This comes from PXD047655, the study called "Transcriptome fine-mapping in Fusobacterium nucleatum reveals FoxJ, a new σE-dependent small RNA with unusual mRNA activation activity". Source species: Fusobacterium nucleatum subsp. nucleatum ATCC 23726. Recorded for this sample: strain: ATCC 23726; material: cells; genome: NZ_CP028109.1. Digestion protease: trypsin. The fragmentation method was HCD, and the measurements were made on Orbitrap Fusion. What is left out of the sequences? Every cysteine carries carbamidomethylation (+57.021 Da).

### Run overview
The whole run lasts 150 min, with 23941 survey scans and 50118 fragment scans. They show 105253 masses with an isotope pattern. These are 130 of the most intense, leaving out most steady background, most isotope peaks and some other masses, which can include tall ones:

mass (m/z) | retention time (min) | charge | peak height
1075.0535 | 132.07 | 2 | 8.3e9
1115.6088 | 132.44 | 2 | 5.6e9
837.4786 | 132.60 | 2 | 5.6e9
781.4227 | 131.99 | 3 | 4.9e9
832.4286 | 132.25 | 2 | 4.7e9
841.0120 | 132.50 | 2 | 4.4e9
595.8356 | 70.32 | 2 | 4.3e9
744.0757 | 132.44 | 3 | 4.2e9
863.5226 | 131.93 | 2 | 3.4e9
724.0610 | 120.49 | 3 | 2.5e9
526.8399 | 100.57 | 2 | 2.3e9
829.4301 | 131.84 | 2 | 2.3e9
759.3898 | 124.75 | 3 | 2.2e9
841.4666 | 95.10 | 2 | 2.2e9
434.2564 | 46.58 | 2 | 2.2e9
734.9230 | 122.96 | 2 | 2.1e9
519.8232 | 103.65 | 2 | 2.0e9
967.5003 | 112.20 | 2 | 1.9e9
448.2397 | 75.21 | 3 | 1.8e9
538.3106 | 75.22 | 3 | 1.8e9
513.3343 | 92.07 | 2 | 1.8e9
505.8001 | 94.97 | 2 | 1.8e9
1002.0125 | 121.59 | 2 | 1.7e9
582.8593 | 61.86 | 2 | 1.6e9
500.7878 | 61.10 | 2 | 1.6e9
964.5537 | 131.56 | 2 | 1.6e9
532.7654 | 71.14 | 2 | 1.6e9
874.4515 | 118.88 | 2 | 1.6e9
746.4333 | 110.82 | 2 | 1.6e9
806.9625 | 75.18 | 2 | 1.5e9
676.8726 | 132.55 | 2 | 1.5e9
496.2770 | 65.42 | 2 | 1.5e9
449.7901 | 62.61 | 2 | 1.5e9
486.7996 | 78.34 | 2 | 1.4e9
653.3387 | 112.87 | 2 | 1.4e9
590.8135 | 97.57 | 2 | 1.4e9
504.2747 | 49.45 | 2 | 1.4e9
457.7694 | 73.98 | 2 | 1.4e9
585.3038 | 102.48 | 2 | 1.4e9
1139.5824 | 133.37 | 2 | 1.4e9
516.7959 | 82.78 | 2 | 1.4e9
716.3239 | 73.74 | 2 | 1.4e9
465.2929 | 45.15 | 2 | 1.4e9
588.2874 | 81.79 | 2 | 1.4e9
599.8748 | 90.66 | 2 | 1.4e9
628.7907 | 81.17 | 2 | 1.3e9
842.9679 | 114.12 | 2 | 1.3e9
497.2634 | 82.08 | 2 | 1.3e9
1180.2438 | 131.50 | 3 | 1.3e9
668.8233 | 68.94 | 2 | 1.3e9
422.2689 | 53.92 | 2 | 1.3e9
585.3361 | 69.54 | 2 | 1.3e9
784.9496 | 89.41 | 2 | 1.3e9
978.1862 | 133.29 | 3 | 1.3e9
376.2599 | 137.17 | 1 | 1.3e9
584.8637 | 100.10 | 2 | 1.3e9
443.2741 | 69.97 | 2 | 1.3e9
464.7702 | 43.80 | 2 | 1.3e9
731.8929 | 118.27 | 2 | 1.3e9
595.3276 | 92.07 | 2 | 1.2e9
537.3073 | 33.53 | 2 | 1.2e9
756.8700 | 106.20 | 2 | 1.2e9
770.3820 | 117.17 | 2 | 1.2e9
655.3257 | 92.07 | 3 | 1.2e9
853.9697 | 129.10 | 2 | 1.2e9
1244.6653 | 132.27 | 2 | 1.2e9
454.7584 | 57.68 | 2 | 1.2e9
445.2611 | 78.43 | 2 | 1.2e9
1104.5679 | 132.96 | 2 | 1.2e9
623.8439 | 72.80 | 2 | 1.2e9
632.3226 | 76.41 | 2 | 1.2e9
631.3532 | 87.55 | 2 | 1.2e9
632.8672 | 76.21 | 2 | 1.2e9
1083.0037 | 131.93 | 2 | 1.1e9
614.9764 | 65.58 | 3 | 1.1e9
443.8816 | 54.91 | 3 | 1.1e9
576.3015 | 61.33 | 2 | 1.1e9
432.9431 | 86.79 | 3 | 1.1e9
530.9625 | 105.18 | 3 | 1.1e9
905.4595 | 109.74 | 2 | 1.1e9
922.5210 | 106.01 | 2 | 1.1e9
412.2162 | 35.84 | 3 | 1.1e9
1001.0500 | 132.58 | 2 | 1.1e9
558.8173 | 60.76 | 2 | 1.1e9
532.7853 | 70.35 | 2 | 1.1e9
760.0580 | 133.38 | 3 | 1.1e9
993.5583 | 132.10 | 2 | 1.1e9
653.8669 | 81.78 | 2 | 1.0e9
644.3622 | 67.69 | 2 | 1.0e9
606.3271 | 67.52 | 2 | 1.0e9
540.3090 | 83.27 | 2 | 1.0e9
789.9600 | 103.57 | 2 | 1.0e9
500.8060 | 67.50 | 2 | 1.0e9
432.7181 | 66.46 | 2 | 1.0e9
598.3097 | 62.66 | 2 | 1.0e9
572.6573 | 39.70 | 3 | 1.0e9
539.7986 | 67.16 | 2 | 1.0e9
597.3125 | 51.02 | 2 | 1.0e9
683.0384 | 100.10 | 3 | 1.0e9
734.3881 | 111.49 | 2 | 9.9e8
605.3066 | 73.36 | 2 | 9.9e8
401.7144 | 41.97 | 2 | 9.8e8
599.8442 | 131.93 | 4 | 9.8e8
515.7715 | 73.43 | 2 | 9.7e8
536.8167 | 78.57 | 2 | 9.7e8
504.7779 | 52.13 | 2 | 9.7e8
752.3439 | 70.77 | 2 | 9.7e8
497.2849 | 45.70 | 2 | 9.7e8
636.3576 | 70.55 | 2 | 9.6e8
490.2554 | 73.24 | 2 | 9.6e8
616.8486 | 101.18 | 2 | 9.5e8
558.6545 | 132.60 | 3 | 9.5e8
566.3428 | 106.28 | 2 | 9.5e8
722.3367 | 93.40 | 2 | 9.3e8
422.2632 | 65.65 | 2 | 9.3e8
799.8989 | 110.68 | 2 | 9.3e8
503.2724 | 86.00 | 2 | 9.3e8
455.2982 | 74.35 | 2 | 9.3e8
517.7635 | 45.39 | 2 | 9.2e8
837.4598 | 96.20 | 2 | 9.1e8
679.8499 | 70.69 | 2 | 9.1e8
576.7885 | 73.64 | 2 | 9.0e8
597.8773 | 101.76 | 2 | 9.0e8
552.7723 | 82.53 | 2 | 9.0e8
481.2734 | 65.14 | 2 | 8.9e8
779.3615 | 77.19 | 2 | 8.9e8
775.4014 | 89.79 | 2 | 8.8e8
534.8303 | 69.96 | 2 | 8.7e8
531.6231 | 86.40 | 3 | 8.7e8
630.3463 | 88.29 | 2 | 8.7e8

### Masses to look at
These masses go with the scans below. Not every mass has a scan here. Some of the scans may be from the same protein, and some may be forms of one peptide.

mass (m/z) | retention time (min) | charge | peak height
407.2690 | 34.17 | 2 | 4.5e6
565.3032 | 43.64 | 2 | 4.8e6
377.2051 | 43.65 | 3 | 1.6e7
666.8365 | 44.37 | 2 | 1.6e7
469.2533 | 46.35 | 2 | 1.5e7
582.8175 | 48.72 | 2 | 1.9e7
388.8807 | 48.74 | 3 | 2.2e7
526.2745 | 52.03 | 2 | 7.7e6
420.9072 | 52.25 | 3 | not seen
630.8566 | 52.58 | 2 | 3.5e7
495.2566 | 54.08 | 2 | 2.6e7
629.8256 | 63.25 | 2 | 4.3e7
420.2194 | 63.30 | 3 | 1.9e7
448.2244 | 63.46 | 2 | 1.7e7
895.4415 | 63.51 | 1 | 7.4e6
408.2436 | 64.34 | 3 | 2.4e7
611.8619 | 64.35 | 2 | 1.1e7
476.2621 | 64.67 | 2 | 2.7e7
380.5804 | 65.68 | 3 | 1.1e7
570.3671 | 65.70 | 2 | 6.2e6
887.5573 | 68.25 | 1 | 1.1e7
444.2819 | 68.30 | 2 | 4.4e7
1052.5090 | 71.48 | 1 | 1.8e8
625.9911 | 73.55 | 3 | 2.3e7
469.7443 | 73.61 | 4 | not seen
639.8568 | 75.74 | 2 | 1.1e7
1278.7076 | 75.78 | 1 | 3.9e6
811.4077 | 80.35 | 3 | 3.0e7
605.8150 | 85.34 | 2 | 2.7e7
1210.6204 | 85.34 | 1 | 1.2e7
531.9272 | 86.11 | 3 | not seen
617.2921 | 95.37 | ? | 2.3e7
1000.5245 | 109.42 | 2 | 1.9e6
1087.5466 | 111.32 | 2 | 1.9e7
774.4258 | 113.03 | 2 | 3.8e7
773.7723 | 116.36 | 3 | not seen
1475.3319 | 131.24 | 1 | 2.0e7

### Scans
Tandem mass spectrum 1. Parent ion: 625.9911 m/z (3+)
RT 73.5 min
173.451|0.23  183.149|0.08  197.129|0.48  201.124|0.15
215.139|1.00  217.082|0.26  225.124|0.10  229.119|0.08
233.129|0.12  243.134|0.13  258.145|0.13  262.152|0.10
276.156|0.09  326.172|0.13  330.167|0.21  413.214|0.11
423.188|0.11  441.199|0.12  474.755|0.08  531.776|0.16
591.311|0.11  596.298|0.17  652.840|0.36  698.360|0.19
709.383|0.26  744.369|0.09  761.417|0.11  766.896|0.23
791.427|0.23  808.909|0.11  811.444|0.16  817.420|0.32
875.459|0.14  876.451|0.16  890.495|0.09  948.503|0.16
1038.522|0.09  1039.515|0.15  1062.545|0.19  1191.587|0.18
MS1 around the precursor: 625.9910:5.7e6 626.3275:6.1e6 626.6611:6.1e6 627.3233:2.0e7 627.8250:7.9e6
Candidate: EITDLLENHIREHEK, near certain, 99%
From: Pyridine nucleotide-disulfide oxidoreductase (ndh, D5RCL2)
Peak annotations: [(215.139, "a2"), (652.840, "y10 2+"), (817.420, "y13 2+"), (217.082, "int(TD)"), (709.383, "y11 2+"), (766.896, "y12 2+"), (330.167, "int(ITD)"), (1062.545, "y8"), (698.360, "y5"), (1191.587, "y9"), (596.298, "y9 2+"), (811.444, "y6"), (531.776, "y8 2+"), (948.503, "y7"), (201.124, "int(DL-CO)"), (258.145, "y2-H2O"), (326.172, "b3-H2O"), (243.134, "b2"), (441.199, "b4-H2O"), (413.214, "y3"), (808.909, "y13-NH3 2+"), (225.124, "b2-H2O"), (276.156, "y2"), (229.119, "int(DL)"), (474.755, "y7 2+")]

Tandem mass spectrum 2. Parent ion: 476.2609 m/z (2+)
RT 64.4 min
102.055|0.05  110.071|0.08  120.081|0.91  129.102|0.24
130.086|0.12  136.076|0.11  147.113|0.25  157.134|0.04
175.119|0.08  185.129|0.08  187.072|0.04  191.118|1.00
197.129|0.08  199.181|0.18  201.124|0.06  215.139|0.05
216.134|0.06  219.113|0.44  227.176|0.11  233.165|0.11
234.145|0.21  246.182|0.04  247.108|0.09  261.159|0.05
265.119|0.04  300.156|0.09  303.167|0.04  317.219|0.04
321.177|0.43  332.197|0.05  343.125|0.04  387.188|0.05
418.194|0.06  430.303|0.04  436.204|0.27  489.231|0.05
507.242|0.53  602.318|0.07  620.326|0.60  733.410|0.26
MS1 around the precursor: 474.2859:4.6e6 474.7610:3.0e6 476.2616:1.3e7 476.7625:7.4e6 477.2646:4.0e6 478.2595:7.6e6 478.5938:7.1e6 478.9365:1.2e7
Candidate: AFILADSSK, near certain, 99%
From: Transcriptional regulator, DeoR family (lacR, D5RB96)
Peak annotations: [(191.118, "a2"), (120.081, "imm. F"), (620.326, "y6"), (507.242, "y5"), (219.113, "b2"), (321.177, "y3"), (436.204, "y4"), (733.410, "y7"), (147.113, "y1"), (129.102, "y1-H2O"), (234.145, "y2"), (199.181, "int(IL-CO)"), (130.086, "y1-NH3"), (227.176, "int(IL)"), (233.165, "int(FI-CO)"), (300.156, "int(LAD)"), (185.129, "int(LA)"), (602.318, "y6-H2O"), (216.134, "y2-H2O"), (418.194, "y4-H2O"), (332.197, "b3"), (387.188, "int(LADS)"), (489.231, "y5-H2O"), (261.159, "int(FI)"), (187.072, "int(AD)"), (303.167, "y3-H2O"), (157.134, "int(LA-CO)")]

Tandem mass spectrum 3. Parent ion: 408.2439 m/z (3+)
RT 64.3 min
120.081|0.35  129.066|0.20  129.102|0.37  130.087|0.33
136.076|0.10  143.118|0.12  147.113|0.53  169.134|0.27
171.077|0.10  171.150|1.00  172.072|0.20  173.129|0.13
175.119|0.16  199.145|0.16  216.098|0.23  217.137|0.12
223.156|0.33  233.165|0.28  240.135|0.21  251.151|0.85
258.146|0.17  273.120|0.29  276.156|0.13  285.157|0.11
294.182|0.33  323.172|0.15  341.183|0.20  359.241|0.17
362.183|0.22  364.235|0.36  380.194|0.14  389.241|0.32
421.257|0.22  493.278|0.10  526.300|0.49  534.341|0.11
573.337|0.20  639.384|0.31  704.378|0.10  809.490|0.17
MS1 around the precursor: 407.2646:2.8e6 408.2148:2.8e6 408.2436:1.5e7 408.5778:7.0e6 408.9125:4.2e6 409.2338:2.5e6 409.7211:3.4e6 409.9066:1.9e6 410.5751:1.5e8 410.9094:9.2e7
Candidate: VVTNGIIHLEK, near certain, 99%
From: Transcriptional regulator, DeoR family (lacR, D5RB96)
Peak annotations: [(171.150, "a2"), (147.113, "y1"), (526.300, "y4"), (129.102, "y1-H2O"), (364.235, "int(IIH)"), (130.087, "y1-NH3"), (389.241, "y3"), (639.384, "y5"), (273.120, "int(TNG)"), (362.183, "int(HLE-H2O)"), (421.257, "int(GIIH)"), (809.490, "y7"), (258.146, "y2-H2O"), (199.145, "b2"), (380.194, "int(HLE)"), (276.156, "y2"), (285.157, "int(NGI)"), (493.278, "int(IHLE)")]

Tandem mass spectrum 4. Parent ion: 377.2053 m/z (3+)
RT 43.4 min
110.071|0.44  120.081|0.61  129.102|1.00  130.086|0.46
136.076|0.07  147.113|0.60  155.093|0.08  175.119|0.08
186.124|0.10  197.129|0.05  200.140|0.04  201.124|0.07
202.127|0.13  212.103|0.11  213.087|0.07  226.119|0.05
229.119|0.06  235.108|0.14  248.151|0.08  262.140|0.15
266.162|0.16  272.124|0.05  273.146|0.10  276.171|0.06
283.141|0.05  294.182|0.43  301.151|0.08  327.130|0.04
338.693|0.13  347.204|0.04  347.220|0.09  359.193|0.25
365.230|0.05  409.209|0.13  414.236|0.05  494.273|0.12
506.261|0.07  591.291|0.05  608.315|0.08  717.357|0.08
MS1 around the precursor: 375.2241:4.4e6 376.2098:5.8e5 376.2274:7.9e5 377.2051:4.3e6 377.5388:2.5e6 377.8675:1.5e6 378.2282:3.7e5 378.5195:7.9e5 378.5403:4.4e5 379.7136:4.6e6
Candidate: HKVENIDFK, near certain, 99%
From: Pyridine nucleotide-disulfide oxidoreductase (ndh, D5RCL2)
Peak annotations: [(129.102, "y1-H2O"), (120.081, "imm. F"), (147.113, "y1"), (130.086, "y1-NH3"), (110.071, "imm. H"), (294.182, "y2"), (266.162, "b2"), (409.209, "y3"), (494.273, "b4"), (347.220, "b3-H2O"), (608.315, "b5"), (248.151, "b2-H2O"), (201.124, "int(VE-CO)"), (276.171, "y2-H2O"), (229.119, "int(VE)"), (365.230, "b3"), (591.291, "b5-NH3")]

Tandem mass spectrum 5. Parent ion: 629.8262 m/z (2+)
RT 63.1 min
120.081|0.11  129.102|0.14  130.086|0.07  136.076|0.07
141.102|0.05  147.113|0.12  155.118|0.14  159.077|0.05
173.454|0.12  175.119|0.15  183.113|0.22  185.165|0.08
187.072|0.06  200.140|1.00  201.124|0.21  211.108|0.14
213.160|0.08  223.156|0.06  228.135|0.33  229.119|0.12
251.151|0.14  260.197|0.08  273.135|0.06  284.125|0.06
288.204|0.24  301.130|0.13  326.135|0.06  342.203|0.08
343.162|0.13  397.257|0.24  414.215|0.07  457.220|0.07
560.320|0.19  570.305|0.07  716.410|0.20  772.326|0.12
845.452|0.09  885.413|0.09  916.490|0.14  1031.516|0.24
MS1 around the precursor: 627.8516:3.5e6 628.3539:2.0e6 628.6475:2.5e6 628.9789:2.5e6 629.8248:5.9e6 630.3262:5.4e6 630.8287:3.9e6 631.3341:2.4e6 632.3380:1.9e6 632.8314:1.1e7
Candidate: NLDAEGVYHLK, near certain, 99%
From: Pyridine nucleotide-disulfide oxidoreductase (ndh, D5RCL2)
Peak annotations: [(200.140, "a2"), (228.135, "b2"), (397.257, "y3"), (1031.516, "y9"), (201.124, "int(LD-CO)"), (716.410, "y6"), (560.320, "y4"), (211.108, "b2-NH3"), (129.102, "y1-H2O"), (916.490, "y8"), (251.151, "int(HL)"), (301.130, "int(YH)"), (343.162, "b3"), (229.119, "int(LD)"), (147.113, "y1"), (845.452, "y7"), (260.197, "y2"), (414.215, "int(YHL)"), (457.220, "int(GVYH)"), (130.086, "y1-NH3"), (136.076, "imm. Y"), (223.156, "int(HL-CO)"), (187.072, "int(DA)"), (273.135, "int(YH-CO)"), (326.135, "b3-NH3"), (159.077, "int(DA-CO)")]

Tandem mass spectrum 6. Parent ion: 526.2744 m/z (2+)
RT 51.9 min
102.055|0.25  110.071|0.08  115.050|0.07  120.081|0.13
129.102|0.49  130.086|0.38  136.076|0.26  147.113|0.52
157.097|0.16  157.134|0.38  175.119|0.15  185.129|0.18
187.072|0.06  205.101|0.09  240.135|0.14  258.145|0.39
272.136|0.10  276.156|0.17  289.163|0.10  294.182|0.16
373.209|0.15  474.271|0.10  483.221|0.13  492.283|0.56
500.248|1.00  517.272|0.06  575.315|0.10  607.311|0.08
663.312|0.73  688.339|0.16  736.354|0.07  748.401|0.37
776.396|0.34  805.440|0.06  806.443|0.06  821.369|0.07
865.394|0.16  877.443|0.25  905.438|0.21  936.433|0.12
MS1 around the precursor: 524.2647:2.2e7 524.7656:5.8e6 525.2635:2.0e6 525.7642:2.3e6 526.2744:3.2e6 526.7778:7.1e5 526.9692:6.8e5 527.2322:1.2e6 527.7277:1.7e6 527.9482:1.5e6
Candidate: RDLDYLEK, near certain, 99%
From: Transcriptional regulator, DeoR family (lacR, D5RB96)
Peak annotations: [(500.248, "b4"), (663.312, "b5"), (147.113, "y1"), (129.102, "y1-H2O"), (258.145, "y2-H2O"), (130.086, "y1-NH3"), (748.401, "a6"), (776.396, "b6"), (136.076, "imm. Y"), (877.443, "a7"), (102.055, "imm. E"), (905.438, "b7"), (276.156, "y2"), (483.221, "b4-NH3"), (272.136, "b2"), (517.272, "precursor-H2O 2+")]

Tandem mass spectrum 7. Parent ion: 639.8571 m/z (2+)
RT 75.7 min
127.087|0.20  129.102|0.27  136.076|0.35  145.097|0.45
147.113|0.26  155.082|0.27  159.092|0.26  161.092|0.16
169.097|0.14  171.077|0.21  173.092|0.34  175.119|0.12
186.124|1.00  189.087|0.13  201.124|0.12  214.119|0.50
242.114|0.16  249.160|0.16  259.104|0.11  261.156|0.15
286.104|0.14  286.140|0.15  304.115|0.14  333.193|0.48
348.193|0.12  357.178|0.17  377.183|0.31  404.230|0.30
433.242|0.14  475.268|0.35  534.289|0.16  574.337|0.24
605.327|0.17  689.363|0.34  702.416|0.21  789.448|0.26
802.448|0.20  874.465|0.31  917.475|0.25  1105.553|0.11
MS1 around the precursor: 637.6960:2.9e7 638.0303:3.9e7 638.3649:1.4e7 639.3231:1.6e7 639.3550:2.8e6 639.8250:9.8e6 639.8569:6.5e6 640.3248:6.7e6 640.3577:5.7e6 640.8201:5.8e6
Candidate: NVYIALATTANK, near certain, 99%
From: Pyridine nucleotide-disulfide oxidoreductase (ndh, D5RCL2)
Peak annotations: [(186.124, "a2"), (214.119, "b2"), (136.076, "imm. Y"), (377.183, "b3"), (129.102, "y1-H2O"), (147.113, "y1"), (789.448, "y8"), (605.327, "y6"), (534.289, "y5"), (261.156, "y2"), (433.242, "y4"), (348.193, "int(YIA)")]
Probably mixed in: ATSTDIDVAAWK/2 at m/z 639.32, with b2 173.092, y2 333.193, y3 404.230, y4 475.268, y5 574.337, y6 689.363, y7 802.448, y8 917.475, y10 1105.553

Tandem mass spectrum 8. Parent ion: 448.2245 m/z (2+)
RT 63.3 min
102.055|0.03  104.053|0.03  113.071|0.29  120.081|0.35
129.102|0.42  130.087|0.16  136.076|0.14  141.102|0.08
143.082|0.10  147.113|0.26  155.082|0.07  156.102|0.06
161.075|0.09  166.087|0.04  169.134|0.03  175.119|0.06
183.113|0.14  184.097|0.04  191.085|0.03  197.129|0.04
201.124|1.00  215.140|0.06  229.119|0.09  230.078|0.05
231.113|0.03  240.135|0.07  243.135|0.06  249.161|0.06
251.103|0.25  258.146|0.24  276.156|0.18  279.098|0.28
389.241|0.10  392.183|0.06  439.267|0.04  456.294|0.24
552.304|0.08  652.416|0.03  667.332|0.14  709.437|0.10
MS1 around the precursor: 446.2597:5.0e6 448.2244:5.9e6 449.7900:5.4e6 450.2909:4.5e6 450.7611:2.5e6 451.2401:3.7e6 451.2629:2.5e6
Candidate: DLDYLEK, near certain, 99%
From: Transcriptional regulator, DeoR family (lacR, D5RB96)
Peak annotations: [(201.124, "a2"), (129.102, "y1-H2O"), (279.098, "int(DY)"), (147.113, "y1"), (251.103, "int(DY-CO)"), (258.146, "y2-H2O"), (276.156, "y2"), (130.087, "y1-NH3"), (136.076, "imm. Y"), (667.332, "y5"), (389.241, "y3"), (229.119, "b2"), (552.304, "y4"), (243.135, "int(LE)"), (215.140, "int(LE-CO)"), (392.183, "int(LDY)"), (102.055, "imm. E")]

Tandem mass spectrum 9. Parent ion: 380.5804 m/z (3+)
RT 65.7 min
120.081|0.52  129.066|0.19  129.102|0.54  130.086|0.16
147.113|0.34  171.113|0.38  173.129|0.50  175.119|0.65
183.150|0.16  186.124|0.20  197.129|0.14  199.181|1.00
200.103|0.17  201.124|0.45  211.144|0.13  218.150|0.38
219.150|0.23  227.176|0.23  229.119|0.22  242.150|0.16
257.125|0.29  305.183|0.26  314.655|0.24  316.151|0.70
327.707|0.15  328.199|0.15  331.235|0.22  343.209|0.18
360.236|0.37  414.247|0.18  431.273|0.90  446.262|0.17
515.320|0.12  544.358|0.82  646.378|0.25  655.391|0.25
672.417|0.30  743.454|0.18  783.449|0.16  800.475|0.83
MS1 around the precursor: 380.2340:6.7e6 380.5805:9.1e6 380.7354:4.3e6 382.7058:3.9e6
Candidate: ILLGAQLAGKR, near certain, 99%
From: Pyridine nucleotide-disulfide oxidoreductase (ndh, D5RCL2)
Peak annotations: [(199.181, "a2"), (431.273, "y4"), (800.475, "y8"), (544.358, "y5"), (175.119, "y1"), (171.113, "int(LG)"), (360.236, "y3"), (672.417, "y6"), (257.125, "int(GAQ)"), (655.391, "y6-NH3"), (227.176, "b2"), (186.124, "int(GK)"), (129.066, "int(GA)"), (414.247, "y4-NH3"), (743.454, "y7"), (343.209, "y3-NH3"), (200.103, "int(AQ)"), (783.449, "y8-NH3"), (242.150, "int(QL)"), (328.199, "y6-NH3 2+")]

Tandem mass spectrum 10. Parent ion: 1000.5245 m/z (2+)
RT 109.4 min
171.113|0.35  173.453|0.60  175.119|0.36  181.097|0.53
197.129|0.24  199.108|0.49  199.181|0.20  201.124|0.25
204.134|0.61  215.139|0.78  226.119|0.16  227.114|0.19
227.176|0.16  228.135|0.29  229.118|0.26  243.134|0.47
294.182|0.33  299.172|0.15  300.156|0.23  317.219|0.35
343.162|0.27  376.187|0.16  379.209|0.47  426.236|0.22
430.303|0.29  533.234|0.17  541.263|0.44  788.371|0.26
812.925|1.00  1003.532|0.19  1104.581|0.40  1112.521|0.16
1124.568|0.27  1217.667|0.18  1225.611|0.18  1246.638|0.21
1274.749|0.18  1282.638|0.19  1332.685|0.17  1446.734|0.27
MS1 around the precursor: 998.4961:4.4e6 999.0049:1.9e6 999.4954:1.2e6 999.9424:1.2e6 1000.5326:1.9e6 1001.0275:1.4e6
Candidate: EIPTINDITDEDTLLIGK, near certain, 99%
From: Histidine triad domain protein (HMPREF0397_0986, D5RCQ1)
Peak annotations: [(215.139, "a2"), (204.134, "y2"), (243.134, "b2"), (541.263, "int(PTIND)"), (1104.581, "y10"), (317.219, "y3"), (430.303, "y4"), (1446.734, "y13"), (343.162, "int(IND)"), (426.236, "int(PTIN)"), (1003.532, "y9"), (1217.667, "y11"), (1332.685, "y12")]

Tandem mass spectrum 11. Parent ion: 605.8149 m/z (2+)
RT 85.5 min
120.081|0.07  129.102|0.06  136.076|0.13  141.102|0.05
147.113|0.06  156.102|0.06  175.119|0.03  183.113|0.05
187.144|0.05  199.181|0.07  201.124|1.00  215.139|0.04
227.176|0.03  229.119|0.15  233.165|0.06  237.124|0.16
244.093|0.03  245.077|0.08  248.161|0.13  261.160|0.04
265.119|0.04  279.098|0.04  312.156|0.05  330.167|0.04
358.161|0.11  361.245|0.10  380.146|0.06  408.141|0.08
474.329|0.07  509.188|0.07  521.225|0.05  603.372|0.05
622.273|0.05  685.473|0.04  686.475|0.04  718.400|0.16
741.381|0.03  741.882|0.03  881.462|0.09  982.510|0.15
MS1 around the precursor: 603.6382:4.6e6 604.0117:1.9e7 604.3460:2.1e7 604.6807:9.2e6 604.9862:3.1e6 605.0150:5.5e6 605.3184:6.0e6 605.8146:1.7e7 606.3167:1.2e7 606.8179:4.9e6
Candidate: DITYDELLTK, near certain, 99%
From: DNA-directed RNA polymerase subunit omega (rpoZ, D5RF59)
Peak annotations: [(201.124, "a2"), (237.124, "int(TY-CO)"), (718.400, "y6"), (982.510, "y8"), (229.119, "b2"), (136.076, "imm. Y"), (248.161, "y2"), (358.161, "int(DEL)"), (361.245, "y3"), (881.462, "y7"), (408.141, "int(YDE)"), (245.077, "int(DE)"), (509.188, "int(TYDE)"), (199.181, "int(LL-CO)"), (474.329, "y4"), (147.113, "y1"), (129.102, "y1-H2O"), (380.146, "int(TYD)"), (603.372, "y5"), (187.144, "int(IT-CO)"), (521.225, "int(YDEL)"), (312.156, "b3-H2O"), (215.139, "int(IT)"), (265.119, "int(TY)"), (330.167, "b3"), (279.098, "int(YD)"), (227.176, "int(LL)")]

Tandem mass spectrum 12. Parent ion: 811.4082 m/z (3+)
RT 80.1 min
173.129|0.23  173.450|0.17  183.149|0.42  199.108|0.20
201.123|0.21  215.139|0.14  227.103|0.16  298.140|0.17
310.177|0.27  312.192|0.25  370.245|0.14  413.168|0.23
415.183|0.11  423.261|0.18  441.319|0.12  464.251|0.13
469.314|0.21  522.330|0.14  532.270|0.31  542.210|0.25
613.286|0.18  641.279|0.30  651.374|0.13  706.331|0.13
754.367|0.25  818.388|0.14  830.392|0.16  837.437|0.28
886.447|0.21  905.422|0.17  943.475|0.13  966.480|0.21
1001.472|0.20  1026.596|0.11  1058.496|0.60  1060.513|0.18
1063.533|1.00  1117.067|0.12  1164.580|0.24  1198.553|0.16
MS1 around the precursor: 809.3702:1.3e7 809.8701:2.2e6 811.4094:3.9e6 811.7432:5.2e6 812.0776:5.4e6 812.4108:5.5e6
Candidate: unassigned

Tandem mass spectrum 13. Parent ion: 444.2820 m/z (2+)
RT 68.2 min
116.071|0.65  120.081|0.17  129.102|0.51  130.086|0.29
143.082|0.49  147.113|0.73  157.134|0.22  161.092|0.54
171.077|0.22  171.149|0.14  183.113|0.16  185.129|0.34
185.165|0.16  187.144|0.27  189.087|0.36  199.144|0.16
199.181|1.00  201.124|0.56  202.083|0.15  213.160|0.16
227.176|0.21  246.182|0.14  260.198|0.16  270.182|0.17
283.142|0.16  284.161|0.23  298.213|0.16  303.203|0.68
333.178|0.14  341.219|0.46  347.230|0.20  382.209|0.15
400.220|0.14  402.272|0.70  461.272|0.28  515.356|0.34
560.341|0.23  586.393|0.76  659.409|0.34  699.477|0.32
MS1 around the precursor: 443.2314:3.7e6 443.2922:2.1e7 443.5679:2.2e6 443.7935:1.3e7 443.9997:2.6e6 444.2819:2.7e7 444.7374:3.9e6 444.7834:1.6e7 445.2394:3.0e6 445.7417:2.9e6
Candidate: STLAIVGVK, near certain, 99%
From: Transcriptional regulator, DeoR family (lacR, D5RB96)
Peak annotations: [(586.393, "y6"), (147.113, "y1"), (402.272, "y4"), (303.203, "y3"), (161.092, "a2"), (129.102, "y1-H2O"), (341.219, "int(AIVG)"), (189.087, "b2"), (515.356, "y5"), (185.129, "int(LA)"), (699.477, "y7"), (130.086, "y1-NH3"), (284.161, "b3-H2O"), (157.134, "int(LA-CO)"), (171.077, "b2-H2O"), (270.182, "int(IVG)"), (298.213, "int(LAI)"), (185.165, "int(IV-CO)"), (213.160, "int(IV)"), (246.182, "y2")]
Probably mixed in: LIVVNSLK/2 at m/z 443.29, with b2 227.176, y2 260.198, y3 347.230, y4 461.272, y5 560.341, y6 659.409

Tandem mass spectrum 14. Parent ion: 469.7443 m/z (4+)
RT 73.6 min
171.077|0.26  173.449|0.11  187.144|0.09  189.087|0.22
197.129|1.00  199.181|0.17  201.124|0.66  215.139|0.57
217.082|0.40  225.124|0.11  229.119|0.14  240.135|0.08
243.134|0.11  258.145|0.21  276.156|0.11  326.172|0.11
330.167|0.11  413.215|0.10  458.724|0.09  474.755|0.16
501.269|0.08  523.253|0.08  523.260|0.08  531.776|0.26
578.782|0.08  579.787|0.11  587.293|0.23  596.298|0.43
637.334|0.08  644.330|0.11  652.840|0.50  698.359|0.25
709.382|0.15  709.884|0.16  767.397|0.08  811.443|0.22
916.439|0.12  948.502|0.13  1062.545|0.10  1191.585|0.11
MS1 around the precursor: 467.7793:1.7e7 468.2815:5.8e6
The same neutral mass as scan 1, in a different charge state and at about the same time. Recurring here: scan 1's y7, y7 2+, y8, y8 2+, y9, y9 2+, y10 2+ and y11 2+.
Candidate: EITDLLENHIREHEK, near certain, 99%
From: Pyridine nucleotide-disulfide oxidoreductase (ndh, D5RCL2)
Peak annotations: [(201.124, "int(DL-CO)"), (215.139, "a2"), (652.840, "y10 2+"), (596.298, "y9 2+"), (217.082, "int(TD)"), (531.776, "y8 2+"), (698.359, "y5"), (587.293, "y9-H2O 2+"), (811.443, "y6"), (189.087, "int(TD-CO)"), (258.145, "y2-H2O"), (474.755, "y7 2+"), (709.884, "y11 2+ isotope"), (709.382, "y11 2+"), (229.119, "int(DL)"), (948.502, "y7"), (225.124, "b2-H2O"), (276.156, "y2"), (326.172, "b3-H2O"), (243.134, "b2"), (644.330, "y10-NH3 2+"), (1191.585, "y9"), (330.167, "int(ITD)"), (1062.545, "y8"), (413.215, "y3"), (523.260, "y8-NH3 2+")]

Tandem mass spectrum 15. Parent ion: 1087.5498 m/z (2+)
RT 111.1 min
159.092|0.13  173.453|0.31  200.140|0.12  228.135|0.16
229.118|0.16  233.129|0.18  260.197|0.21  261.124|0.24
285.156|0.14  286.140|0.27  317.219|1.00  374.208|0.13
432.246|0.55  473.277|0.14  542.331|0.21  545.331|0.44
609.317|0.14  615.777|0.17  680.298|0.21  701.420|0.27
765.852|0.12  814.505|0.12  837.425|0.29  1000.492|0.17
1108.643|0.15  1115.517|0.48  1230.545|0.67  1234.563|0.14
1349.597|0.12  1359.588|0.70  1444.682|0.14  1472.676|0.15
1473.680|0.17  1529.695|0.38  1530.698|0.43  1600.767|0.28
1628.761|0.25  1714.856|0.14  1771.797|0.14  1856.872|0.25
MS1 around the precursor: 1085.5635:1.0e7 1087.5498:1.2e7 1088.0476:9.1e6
Candidate: unidentified
Seems to contain ions of: TGFFREVYDDEIGVIDGIK/2 at m/z 1087.05, with y2 260.197, y3 317.219, y4 432.246, y5 545.331, b5 609.317, y7 701.420, y8 814.505, b7 837.425, b8 1000.492, b9 1115.517, b10 1230.545, b11 1359.588, b12 1472.676, b13 1529.695, b14 1628.761, b16 1856.872

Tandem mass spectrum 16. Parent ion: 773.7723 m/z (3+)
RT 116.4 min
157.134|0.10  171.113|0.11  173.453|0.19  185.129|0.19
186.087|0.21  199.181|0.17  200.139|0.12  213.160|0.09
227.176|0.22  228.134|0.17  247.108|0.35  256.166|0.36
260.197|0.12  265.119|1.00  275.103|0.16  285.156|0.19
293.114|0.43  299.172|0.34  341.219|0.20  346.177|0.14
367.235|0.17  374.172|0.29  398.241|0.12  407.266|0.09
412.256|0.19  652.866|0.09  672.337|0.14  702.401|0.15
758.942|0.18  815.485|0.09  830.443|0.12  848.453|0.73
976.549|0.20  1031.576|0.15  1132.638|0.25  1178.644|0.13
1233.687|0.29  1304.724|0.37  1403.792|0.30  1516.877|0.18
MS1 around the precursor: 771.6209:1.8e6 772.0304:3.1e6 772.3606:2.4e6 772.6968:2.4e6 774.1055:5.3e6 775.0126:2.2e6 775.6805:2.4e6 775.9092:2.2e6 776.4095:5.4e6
Candidate: EYVANLIIVATGVKPNTEFLK, near certain, 99%
From: Pyridine nucleotide-disulfide oxidoreductase (ndh, D5RCL2)
Peak annotations: [(265.119, "a2"), (848.453, "y7"), (293.114, "b2"), (1304.724, "y12"), (299.172, "int(ANL)"), (1403.792, "y13"), (1233.687, "y11"), (374.172, "b3-H2O"), (1132.638, "y10"), (227.176, "int(LI)"), (186.087, "int(AN)"), (341.219, "int(NLI)"), (976.549, "y8"), (285.156, "int(VAN)"), (412.256, "int(ANLI)"), (758.942, "y14 2+"), (1516.877, "y14"), (199.181, "int(LI-CO)"), (228.134, "int(NL)"), (275.103, "b2-H2O"), (702.401, "y13 2+"), (672.337, "b6-H2O"), (398.241, "int(VANL)"), (260.197, "y2"), (830.443, "y7-H2O"), (200.139, "int(NL-CO)"), (171.113, "int(VA)"), (652.866, "y12 2+"), (407.266, "y3"), (815.485, "y15 2+"), (213.160, "int(IV)")]

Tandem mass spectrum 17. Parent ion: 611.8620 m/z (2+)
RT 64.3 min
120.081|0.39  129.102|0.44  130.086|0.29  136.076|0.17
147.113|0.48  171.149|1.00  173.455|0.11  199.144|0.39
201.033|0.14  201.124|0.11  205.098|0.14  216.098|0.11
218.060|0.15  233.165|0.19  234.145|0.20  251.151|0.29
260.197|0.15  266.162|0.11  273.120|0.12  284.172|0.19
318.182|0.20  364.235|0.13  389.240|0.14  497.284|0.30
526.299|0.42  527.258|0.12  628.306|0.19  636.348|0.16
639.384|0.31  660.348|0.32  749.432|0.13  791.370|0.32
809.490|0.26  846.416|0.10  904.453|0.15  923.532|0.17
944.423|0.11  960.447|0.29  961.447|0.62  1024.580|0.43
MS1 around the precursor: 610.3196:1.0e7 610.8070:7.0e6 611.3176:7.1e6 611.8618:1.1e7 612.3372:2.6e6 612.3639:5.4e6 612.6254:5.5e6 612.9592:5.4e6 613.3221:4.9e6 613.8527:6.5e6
Same neutral mass as scan 3, in a different charge state and at about the same time. Shared peaks include scan 3's b2, y1, y3, y4, y5 and y7.
Candidate: VVTNGIIHLEK, near certain, 98%
From: Transcriptional regulator, DeoR family (lacR, D5RB96)
Peak annotations: [(171.149, "a2"), (147.113, "y1"), (129.102, "y1-H2O"), (1024.580, "y9"), (526.299, "y4"), (199.144, "b2"), (639.384, "y5"), (130.086, "y1-NH3"), (809.490, "y7"), (923.532, "y8"), (389.240, "y3"), (364.235, "int(IIH)"), (273.120, "int(TNG)")]
Probably mixed in: FGIIYTGGEHK/2 at m/z 611.32, with b2 205.098, y2 284.172, b3 318.182, y5 527.258, y6 628.306, y7 791.370, y8 904.453

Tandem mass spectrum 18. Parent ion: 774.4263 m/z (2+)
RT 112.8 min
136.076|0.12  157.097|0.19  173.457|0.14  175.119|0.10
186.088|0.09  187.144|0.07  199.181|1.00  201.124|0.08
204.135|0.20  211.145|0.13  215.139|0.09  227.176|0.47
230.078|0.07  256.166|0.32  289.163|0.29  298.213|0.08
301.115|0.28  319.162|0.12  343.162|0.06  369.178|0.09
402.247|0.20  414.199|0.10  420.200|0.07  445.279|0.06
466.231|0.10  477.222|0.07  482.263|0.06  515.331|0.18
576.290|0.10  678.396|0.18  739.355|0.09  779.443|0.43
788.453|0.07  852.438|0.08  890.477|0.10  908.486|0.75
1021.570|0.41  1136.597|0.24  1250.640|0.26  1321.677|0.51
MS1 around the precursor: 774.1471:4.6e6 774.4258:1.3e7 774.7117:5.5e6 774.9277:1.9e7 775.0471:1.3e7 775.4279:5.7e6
Candidate: LIANDIETYLIGGR, near certain, 99%
From: Transcriptional regulator, DeoR family (lacR, D5RB96)
Peak annotations: [(199.181, "a2"), (908.486, "y8"), (1321.677, "y12"), (227.176, "b2"), (779.443, "y7"), (1021.570, "y9"), (289.163, "y3"), (301.115, "int(AND)"), (1250.640, "y11"), (1136.597, "y10"), (402.247, "y4"), (678.396, "y6"), (515.331, "y5"), (136.076, "imm. Y"), (175.119, "y1"), (890.477, "y8-H2O"), (414.199, "int(IAND)"), (186.088, "int(AN)"), (298.213, "b3"), (230.078, "int(ND)"), (343.162, "int(NDI)")]

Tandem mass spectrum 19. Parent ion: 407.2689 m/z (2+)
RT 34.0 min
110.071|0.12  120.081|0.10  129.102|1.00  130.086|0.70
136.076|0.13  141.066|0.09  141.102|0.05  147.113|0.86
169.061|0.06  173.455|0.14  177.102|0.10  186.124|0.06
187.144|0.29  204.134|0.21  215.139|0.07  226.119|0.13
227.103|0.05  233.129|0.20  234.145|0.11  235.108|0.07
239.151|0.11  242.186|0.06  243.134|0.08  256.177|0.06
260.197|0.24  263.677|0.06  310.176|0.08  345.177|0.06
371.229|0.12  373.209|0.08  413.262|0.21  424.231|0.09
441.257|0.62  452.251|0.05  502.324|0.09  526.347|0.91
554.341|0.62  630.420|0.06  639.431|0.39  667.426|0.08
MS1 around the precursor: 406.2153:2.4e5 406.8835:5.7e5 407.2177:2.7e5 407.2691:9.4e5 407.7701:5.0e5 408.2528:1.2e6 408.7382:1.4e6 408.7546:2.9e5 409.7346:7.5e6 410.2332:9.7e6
Candidate: VRGGAILK, very likely, 90%
From: Transcriptional regulator, DeoR family (lacR, D5RB96)
Peak annotations: [(129.102, "y1-H2O"), (526.347, "a6"), (147.113, "y1"), (130.086, "y1-NH3"), (441.257, "b5"), (554.341, "b6"), (639.431, "a7"), (260.197, "y2"), (413.262, "a5"), (239.151, "b2-NH3"), (177.102, "b4-NH3 2+"), (424.231, "b5-NH3"), (667.426, "b7"), (256.177, "b2"), (242.186, "y2-H2O")]

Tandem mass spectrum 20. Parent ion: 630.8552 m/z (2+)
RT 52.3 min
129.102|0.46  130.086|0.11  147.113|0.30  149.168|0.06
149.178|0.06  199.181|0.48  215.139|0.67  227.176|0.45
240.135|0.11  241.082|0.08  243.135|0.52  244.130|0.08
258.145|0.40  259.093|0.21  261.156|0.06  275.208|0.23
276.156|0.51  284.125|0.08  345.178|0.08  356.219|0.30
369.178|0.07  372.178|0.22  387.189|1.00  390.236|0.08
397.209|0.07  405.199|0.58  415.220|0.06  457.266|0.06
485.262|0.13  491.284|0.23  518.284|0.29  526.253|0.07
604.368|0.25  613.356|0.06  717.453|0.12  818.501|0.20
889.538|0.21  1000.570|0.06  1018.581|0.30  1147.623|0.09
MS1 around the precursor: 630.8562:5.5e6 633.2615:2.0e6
Candidate: LEEATIITDKK, near certain, 99%
From: Transcriptional regulator, DeoR family (lacR, D5RB96)
Peak annotations: [(215.139, "a2"), (243.135, "b2"), (129.102, "y1-H2O"), (1018.581, "y9"), (147.113, "y1"), (604.368, "y5"), (275.208, "y2"), (491.284, "y4"), (372.178, "b3"), (889.538, "y8"), (818.501, "y7"), (717.453, "y6"), (130.086, "y1-NH3"), (1147.623, "y10"), (390.236, "y3"), (345.178, "int(TDK)"), (526.253, "b5-H2O"), (1000.570, "y9-H2O"), (415.220, "int(EATI)")]

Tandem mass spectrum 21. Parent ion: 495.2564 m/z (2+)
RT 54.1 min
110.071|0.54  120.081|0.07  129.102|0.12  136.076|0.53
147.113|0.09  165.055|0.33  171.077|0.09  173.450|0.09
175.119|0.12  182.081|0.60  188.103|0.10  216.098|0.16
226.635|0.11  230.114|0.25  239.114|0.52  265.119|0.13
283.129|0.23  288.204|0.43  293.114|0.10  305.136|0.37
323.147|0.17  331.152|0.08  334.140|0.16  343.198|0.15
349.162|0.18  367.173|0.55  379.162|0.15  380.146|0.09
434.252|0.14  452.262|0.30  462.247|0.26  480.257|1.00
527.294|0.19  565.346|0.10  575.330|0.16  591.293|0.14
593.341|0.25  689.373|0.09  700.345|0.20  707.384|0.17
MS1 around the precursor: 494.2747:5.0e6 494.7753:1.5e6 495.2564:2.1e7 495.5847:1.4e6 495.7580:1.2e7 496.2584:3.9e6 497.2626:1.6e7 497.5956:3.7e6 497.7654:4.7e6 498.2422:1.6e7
Candidate: HTQIINTY, near certain, 99%
From: Transcriptional regulator, DeoR family (lacR, D5RB96)
Peak annotations: [(480.257, "b4"), (182.081, "y1"), (367.173, "b3"), (110.071, "imm. H"), (136.076, "imm. Y"), (239.114, "b2"), (452.262, "a4"), (462.247, "b4-H2O"), (593.341, "b5"), (230.114, "int(TQ)"), (283.129, "y2"), (349.162, "b3-H2O"), (707.384, "b6"), (216.098, "int(NT)"), (575.330, "b5-H2O"), (379.162, "y3-H2O"), (343.198, "int(TQI)"), (265.119, "y2-H2O"), (188.103, "int(NT-CO)"), (565.346, "a5"), (380.146, "y3-NH3"), (689.373, "b6-H2O")]

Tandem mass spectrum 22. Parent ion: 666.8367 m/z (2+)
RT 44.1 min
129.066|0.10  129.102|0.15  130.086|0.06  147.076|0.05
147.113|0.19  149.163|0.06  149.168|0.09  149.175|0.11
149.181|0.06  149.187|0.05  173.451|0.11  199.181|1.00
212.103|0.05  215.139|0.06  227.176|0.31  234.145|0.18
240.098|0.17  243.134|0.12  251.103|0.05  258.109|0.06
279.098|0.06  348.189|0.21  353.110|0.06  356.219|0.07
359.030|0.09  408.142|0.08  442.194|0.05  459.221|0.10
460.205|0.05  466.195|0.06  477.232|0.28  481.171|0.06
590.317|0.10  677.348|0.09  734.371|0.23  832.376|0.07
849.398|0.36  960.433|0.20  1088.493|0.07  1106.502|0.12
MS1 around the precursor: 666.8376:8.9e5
Candidate: LIEQN[+0.9840]GSIENSK, near certain, 99%
From: Transcriptional regulator, DeoR family (lacR, D5RB96)
Peak annotations: [(199.181, "a2"), (849.398, "y8"), (227.176, "b2"), (477.232, "y4"), (734.371, "y7"), (348.189, "y3"), (960.433, "y9-NH3"), (147.113, "y1"), (234.145, "y2"), (240.098, "int(EQ-H2O)"), (129.102, "y1-H2O"), (1106.502, "y10"), (243.134, "int(IE)"), (590.317, "y5"), (459.221, "y4-H2O"), (677.348, "y6"), (1088.493, "y10-H2O"), (832.376, "y8-NH3"), (356.219, "b3"), (215.139, "int(IE-CO)"), (258.109, "int(EQ)"), (130.086, "y1-NH3"), (460.205, "y4-NH3")]

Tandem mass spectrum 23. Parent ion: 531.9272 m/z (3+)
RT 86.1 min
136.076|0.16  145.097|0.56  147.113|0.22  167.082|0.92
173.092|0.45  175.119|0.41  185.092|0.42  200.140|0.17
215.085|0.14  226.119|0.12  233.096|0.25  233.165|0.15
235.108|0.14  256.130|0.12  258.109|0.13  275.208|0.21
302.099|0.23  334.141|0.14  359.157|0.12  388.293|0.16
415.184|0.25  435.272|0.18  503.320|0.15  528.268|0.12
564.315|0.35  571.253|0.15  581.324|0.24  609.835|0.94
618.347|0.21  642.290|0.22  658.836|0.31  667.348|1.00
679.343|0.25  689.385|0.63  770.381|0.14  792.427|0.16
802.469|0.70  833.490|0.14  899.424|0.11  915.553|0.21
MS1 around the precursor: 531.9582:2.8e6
Candidate: unknown
Seems to contain ions of: ATTAADFIIADDLKK/3 at m/z 531.62, with y1 147.113, b2 173.092, y2 275.208, y3 388.293, y4 503.320, y5 618.347, y6 689.385, y7 802.469, y8 915.553

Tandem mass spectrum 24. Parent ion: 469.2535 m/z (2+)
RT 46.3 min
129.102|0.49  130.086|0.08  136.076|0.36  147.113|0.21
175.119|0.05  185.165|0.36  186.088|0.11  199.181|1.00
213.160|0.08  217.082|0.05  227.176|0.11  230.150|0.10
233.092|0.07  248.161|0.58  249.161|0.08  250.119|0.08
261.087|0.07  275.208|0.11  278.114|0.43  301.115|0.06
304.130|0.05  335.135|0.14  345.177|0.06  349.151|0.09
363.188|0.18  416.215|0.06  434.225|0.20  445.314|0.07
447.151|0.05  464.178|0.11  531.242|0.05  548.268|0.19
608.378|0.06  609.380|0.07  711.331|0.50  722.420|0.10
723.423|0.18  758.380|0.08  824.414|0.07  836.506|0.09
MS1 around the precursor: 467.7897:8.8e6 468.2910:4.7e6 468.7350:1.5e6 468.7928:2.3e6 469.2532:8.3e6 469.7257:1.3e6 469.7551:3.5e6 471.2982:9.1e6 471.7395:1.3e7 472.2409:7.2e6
Candidate: LIYNADTK, near certain, 99%
From: Pyridine nucleotide-disulfide oxidoreductase (ndh, D5RCL2)
Peak annotations: [(199.181, "a2"), (248.161, "y2"), (711.331, "y6"), (129.102, "y1-H2O"), (278.114, "int(YN)"), (136.076, "imm. Y"), (147.113, "y1"), (434.225, "y4"), (548.268, "y5"), (363.188, "y3"), (464.178, "int(YNAD)"), (186.088, "int(NA)"), (227.176, "b2"), (230.150, "y2-H2O"), (349.151, "int(YNA)"), (130.086, "y1-NH3"), (250.119, "int(YN-CO)"), (824.414, "y7"), (301.115, "int(NAD)"), (345.177, "y3-H2O"), (416.215, "y4-H2O"), (531.242, "y5-NH3"), (217.082, "int(DT)")]

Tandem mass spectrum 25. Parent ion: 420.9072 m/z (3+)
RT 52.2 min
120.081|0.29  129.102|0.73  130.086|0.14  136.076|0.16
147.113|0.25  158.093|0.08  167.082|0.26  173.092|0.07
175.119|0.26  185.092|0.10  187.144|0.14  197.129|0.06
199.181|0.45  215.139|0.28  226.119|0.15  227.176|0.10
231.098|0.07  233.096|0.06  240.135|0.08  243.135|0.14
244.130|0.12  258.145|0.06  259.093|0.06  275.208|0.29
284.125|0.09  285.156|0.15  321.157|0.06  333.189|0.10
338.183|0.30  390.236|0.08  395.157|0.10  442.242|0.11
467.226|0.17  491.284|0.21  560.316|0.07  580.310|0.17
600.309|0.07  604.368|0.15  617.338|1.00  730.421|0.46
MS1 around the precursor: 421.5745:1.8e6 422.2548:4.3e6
The same neutral mass as scan 20, in a different charge state and at about the same time. The peaks in common include that scan's b2, y1, y2, y3, y4 and y5.
Candidate: LEEATIITDKK, near certain, 99%
From: Transcriptional regulator, DeoR family (lacR, D5RB96)
Peak annotations: [(129.102, "y1-H2O"), (275.208, "y2"), (215.139, "a2"), (147.113, "y1"), (491.284, "y4"), (604.368, "y5"), (243.135, "b2"), (130.086, "y1-NH3"), (390.236, "y3")]

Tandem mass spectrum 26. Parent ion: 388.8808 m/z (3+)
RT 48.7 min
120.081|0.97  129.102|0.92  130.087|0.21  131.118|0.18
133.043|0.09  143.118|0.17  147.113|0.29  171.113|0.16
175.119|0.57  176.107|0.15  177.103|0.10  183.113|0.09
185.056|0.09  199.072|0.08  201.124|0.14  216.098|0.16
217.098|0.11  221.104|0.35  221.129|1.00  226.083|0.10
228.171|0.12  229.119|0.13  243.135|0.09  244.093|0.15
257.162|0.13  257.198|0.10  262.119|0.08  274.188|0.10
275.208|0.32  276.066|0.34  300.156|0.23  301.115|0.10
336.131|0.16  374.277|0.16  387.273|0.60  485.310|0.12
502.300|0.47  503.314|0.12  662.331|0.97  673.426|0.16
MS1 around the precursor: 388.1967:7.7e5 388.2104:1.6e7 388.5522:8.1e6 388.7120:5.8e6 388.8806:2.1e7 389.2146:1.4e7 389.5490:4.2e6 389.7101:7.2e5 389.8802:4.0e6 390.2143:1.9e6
Candidate: TFNEGLEVKK, near certain, 98%
From: Pyridine nucleotide-disulfide oxidoreductase (ndh, D5RCL2)
Peak annotations: [(221.129, "a2"), (120.081, "imm. F"), (129.102, "y1-H2O"), (275.208, "y2"), (147.113, "y1"), (300.156, "int(EGL)"), (130.087, "y1-NH3"), (673.426, "y6"), (374.277, "y3"), (485.310, "y4-H2O"), (301.115, "int(NEG)"), (257.198, "y2-H2O")]

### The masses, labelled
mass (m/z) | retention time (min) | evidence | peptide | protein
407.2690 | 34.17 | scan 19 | VRGGAILK | lacR
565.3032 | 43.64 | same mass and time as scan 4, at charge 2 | HKVENIDFK | ndh
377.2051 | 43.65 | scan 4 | HKVENIDFK | ndh
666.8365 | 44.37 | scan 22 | LIEQN[+0.9840]GSIENSK | lacR
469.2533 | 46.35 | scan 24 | LIYNADTK | ndh
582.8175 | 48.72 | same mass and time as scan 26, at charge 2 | TFNEGLEVKK | ndh
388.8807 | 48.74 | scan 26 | TFNEGLEVKK | ndh
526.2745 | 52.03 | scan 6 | RDLDYLEK | lacR
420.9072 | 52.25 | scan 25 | LEEATIITDKK | lacR
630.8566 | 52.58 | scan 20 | LEEATIITDKK | lacR
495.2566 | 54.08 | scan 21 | HTQIINTY | lacR
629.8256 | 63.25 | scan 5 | NLDAEGVYHLK | ndh
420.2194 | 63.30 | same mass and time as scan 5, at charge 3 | NLDAEGVYHLK | ndh
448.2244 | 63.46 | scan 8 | DLDYLEK | lacR
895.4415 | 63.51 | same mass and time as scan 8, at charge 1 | DLDYLEK | lacR
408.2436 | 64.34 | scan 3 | VVTNGIIHLEK | lacR
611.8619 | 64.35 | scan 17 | VVTNGIIHLEK | lacR
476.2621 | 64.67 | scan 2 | AFILADSSK | lacR
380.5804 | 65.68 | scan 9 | ILLGAQLAGKR | ndh
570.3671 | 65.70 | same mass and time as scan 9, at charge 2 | ILLGAQLAGKR | ndh
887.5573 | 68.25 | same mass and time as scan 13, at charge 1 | STLAIVGVK | lacR
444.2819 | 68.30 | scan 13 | STLAIVGVK | lacR
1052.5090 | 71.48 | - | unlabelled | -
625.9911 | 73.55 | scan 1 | EITDLLENHIREHEK | ndh
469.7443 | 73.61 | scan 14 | EITDLLENHIREHEK | ndh
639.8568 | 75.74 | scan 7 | NVYIALATTANK | ndh
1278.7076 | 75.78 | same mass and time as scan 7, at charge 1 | NVYIALATTANK | ndh
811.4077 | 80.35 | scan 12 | unlabelled | -
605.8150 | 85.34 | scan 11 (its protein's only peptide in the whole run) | DITYDELLTK | rpoZ (rests on one peptide)
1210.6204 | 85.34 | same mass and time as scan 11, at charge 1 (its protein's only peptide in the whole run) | DITYDELLTK | rpoZ (rests on one peptide)
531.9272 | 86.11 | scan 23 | unlabelled | -
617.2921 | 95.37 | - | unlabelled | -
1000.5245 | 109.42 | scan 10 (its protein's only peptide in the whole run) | EIPTINDITDEDTLLIGK | Histidine triad domain protein (D5RCQ1) (rests on one peptide)
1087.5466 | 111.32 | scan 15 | unlabelled | -
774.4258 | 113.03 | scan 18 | LIANDIETYLIGGR | lacR
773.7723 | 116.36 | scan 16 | EYVANLIIVATGVKPNTEFLK | ndh
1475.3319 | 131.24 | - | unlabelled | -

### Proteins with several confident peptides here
- Scans 1, 4, 5, 7, 9, 14, 16, 24 and 26: 8 peptides of Pyridine nucleotide-disulfide oxidoreductase (ndh, D5RCL2). These scans cover residues 79-87, 125-145, 195-209, 237-257, 299-310 and 383-401 of its 449 residues.
- Scans 2, 3, 6, 8, 13, 17, 18, 19, 20, 21, 22 and 25: 10 peptides of Transcriptional regulator, DeoR family (lacR, D5RB96). These scans cover residues 13-24, 38-45, 52-59, 117-141, 145-153, 199-207, 219-229 and 238-245 of its 245 residues.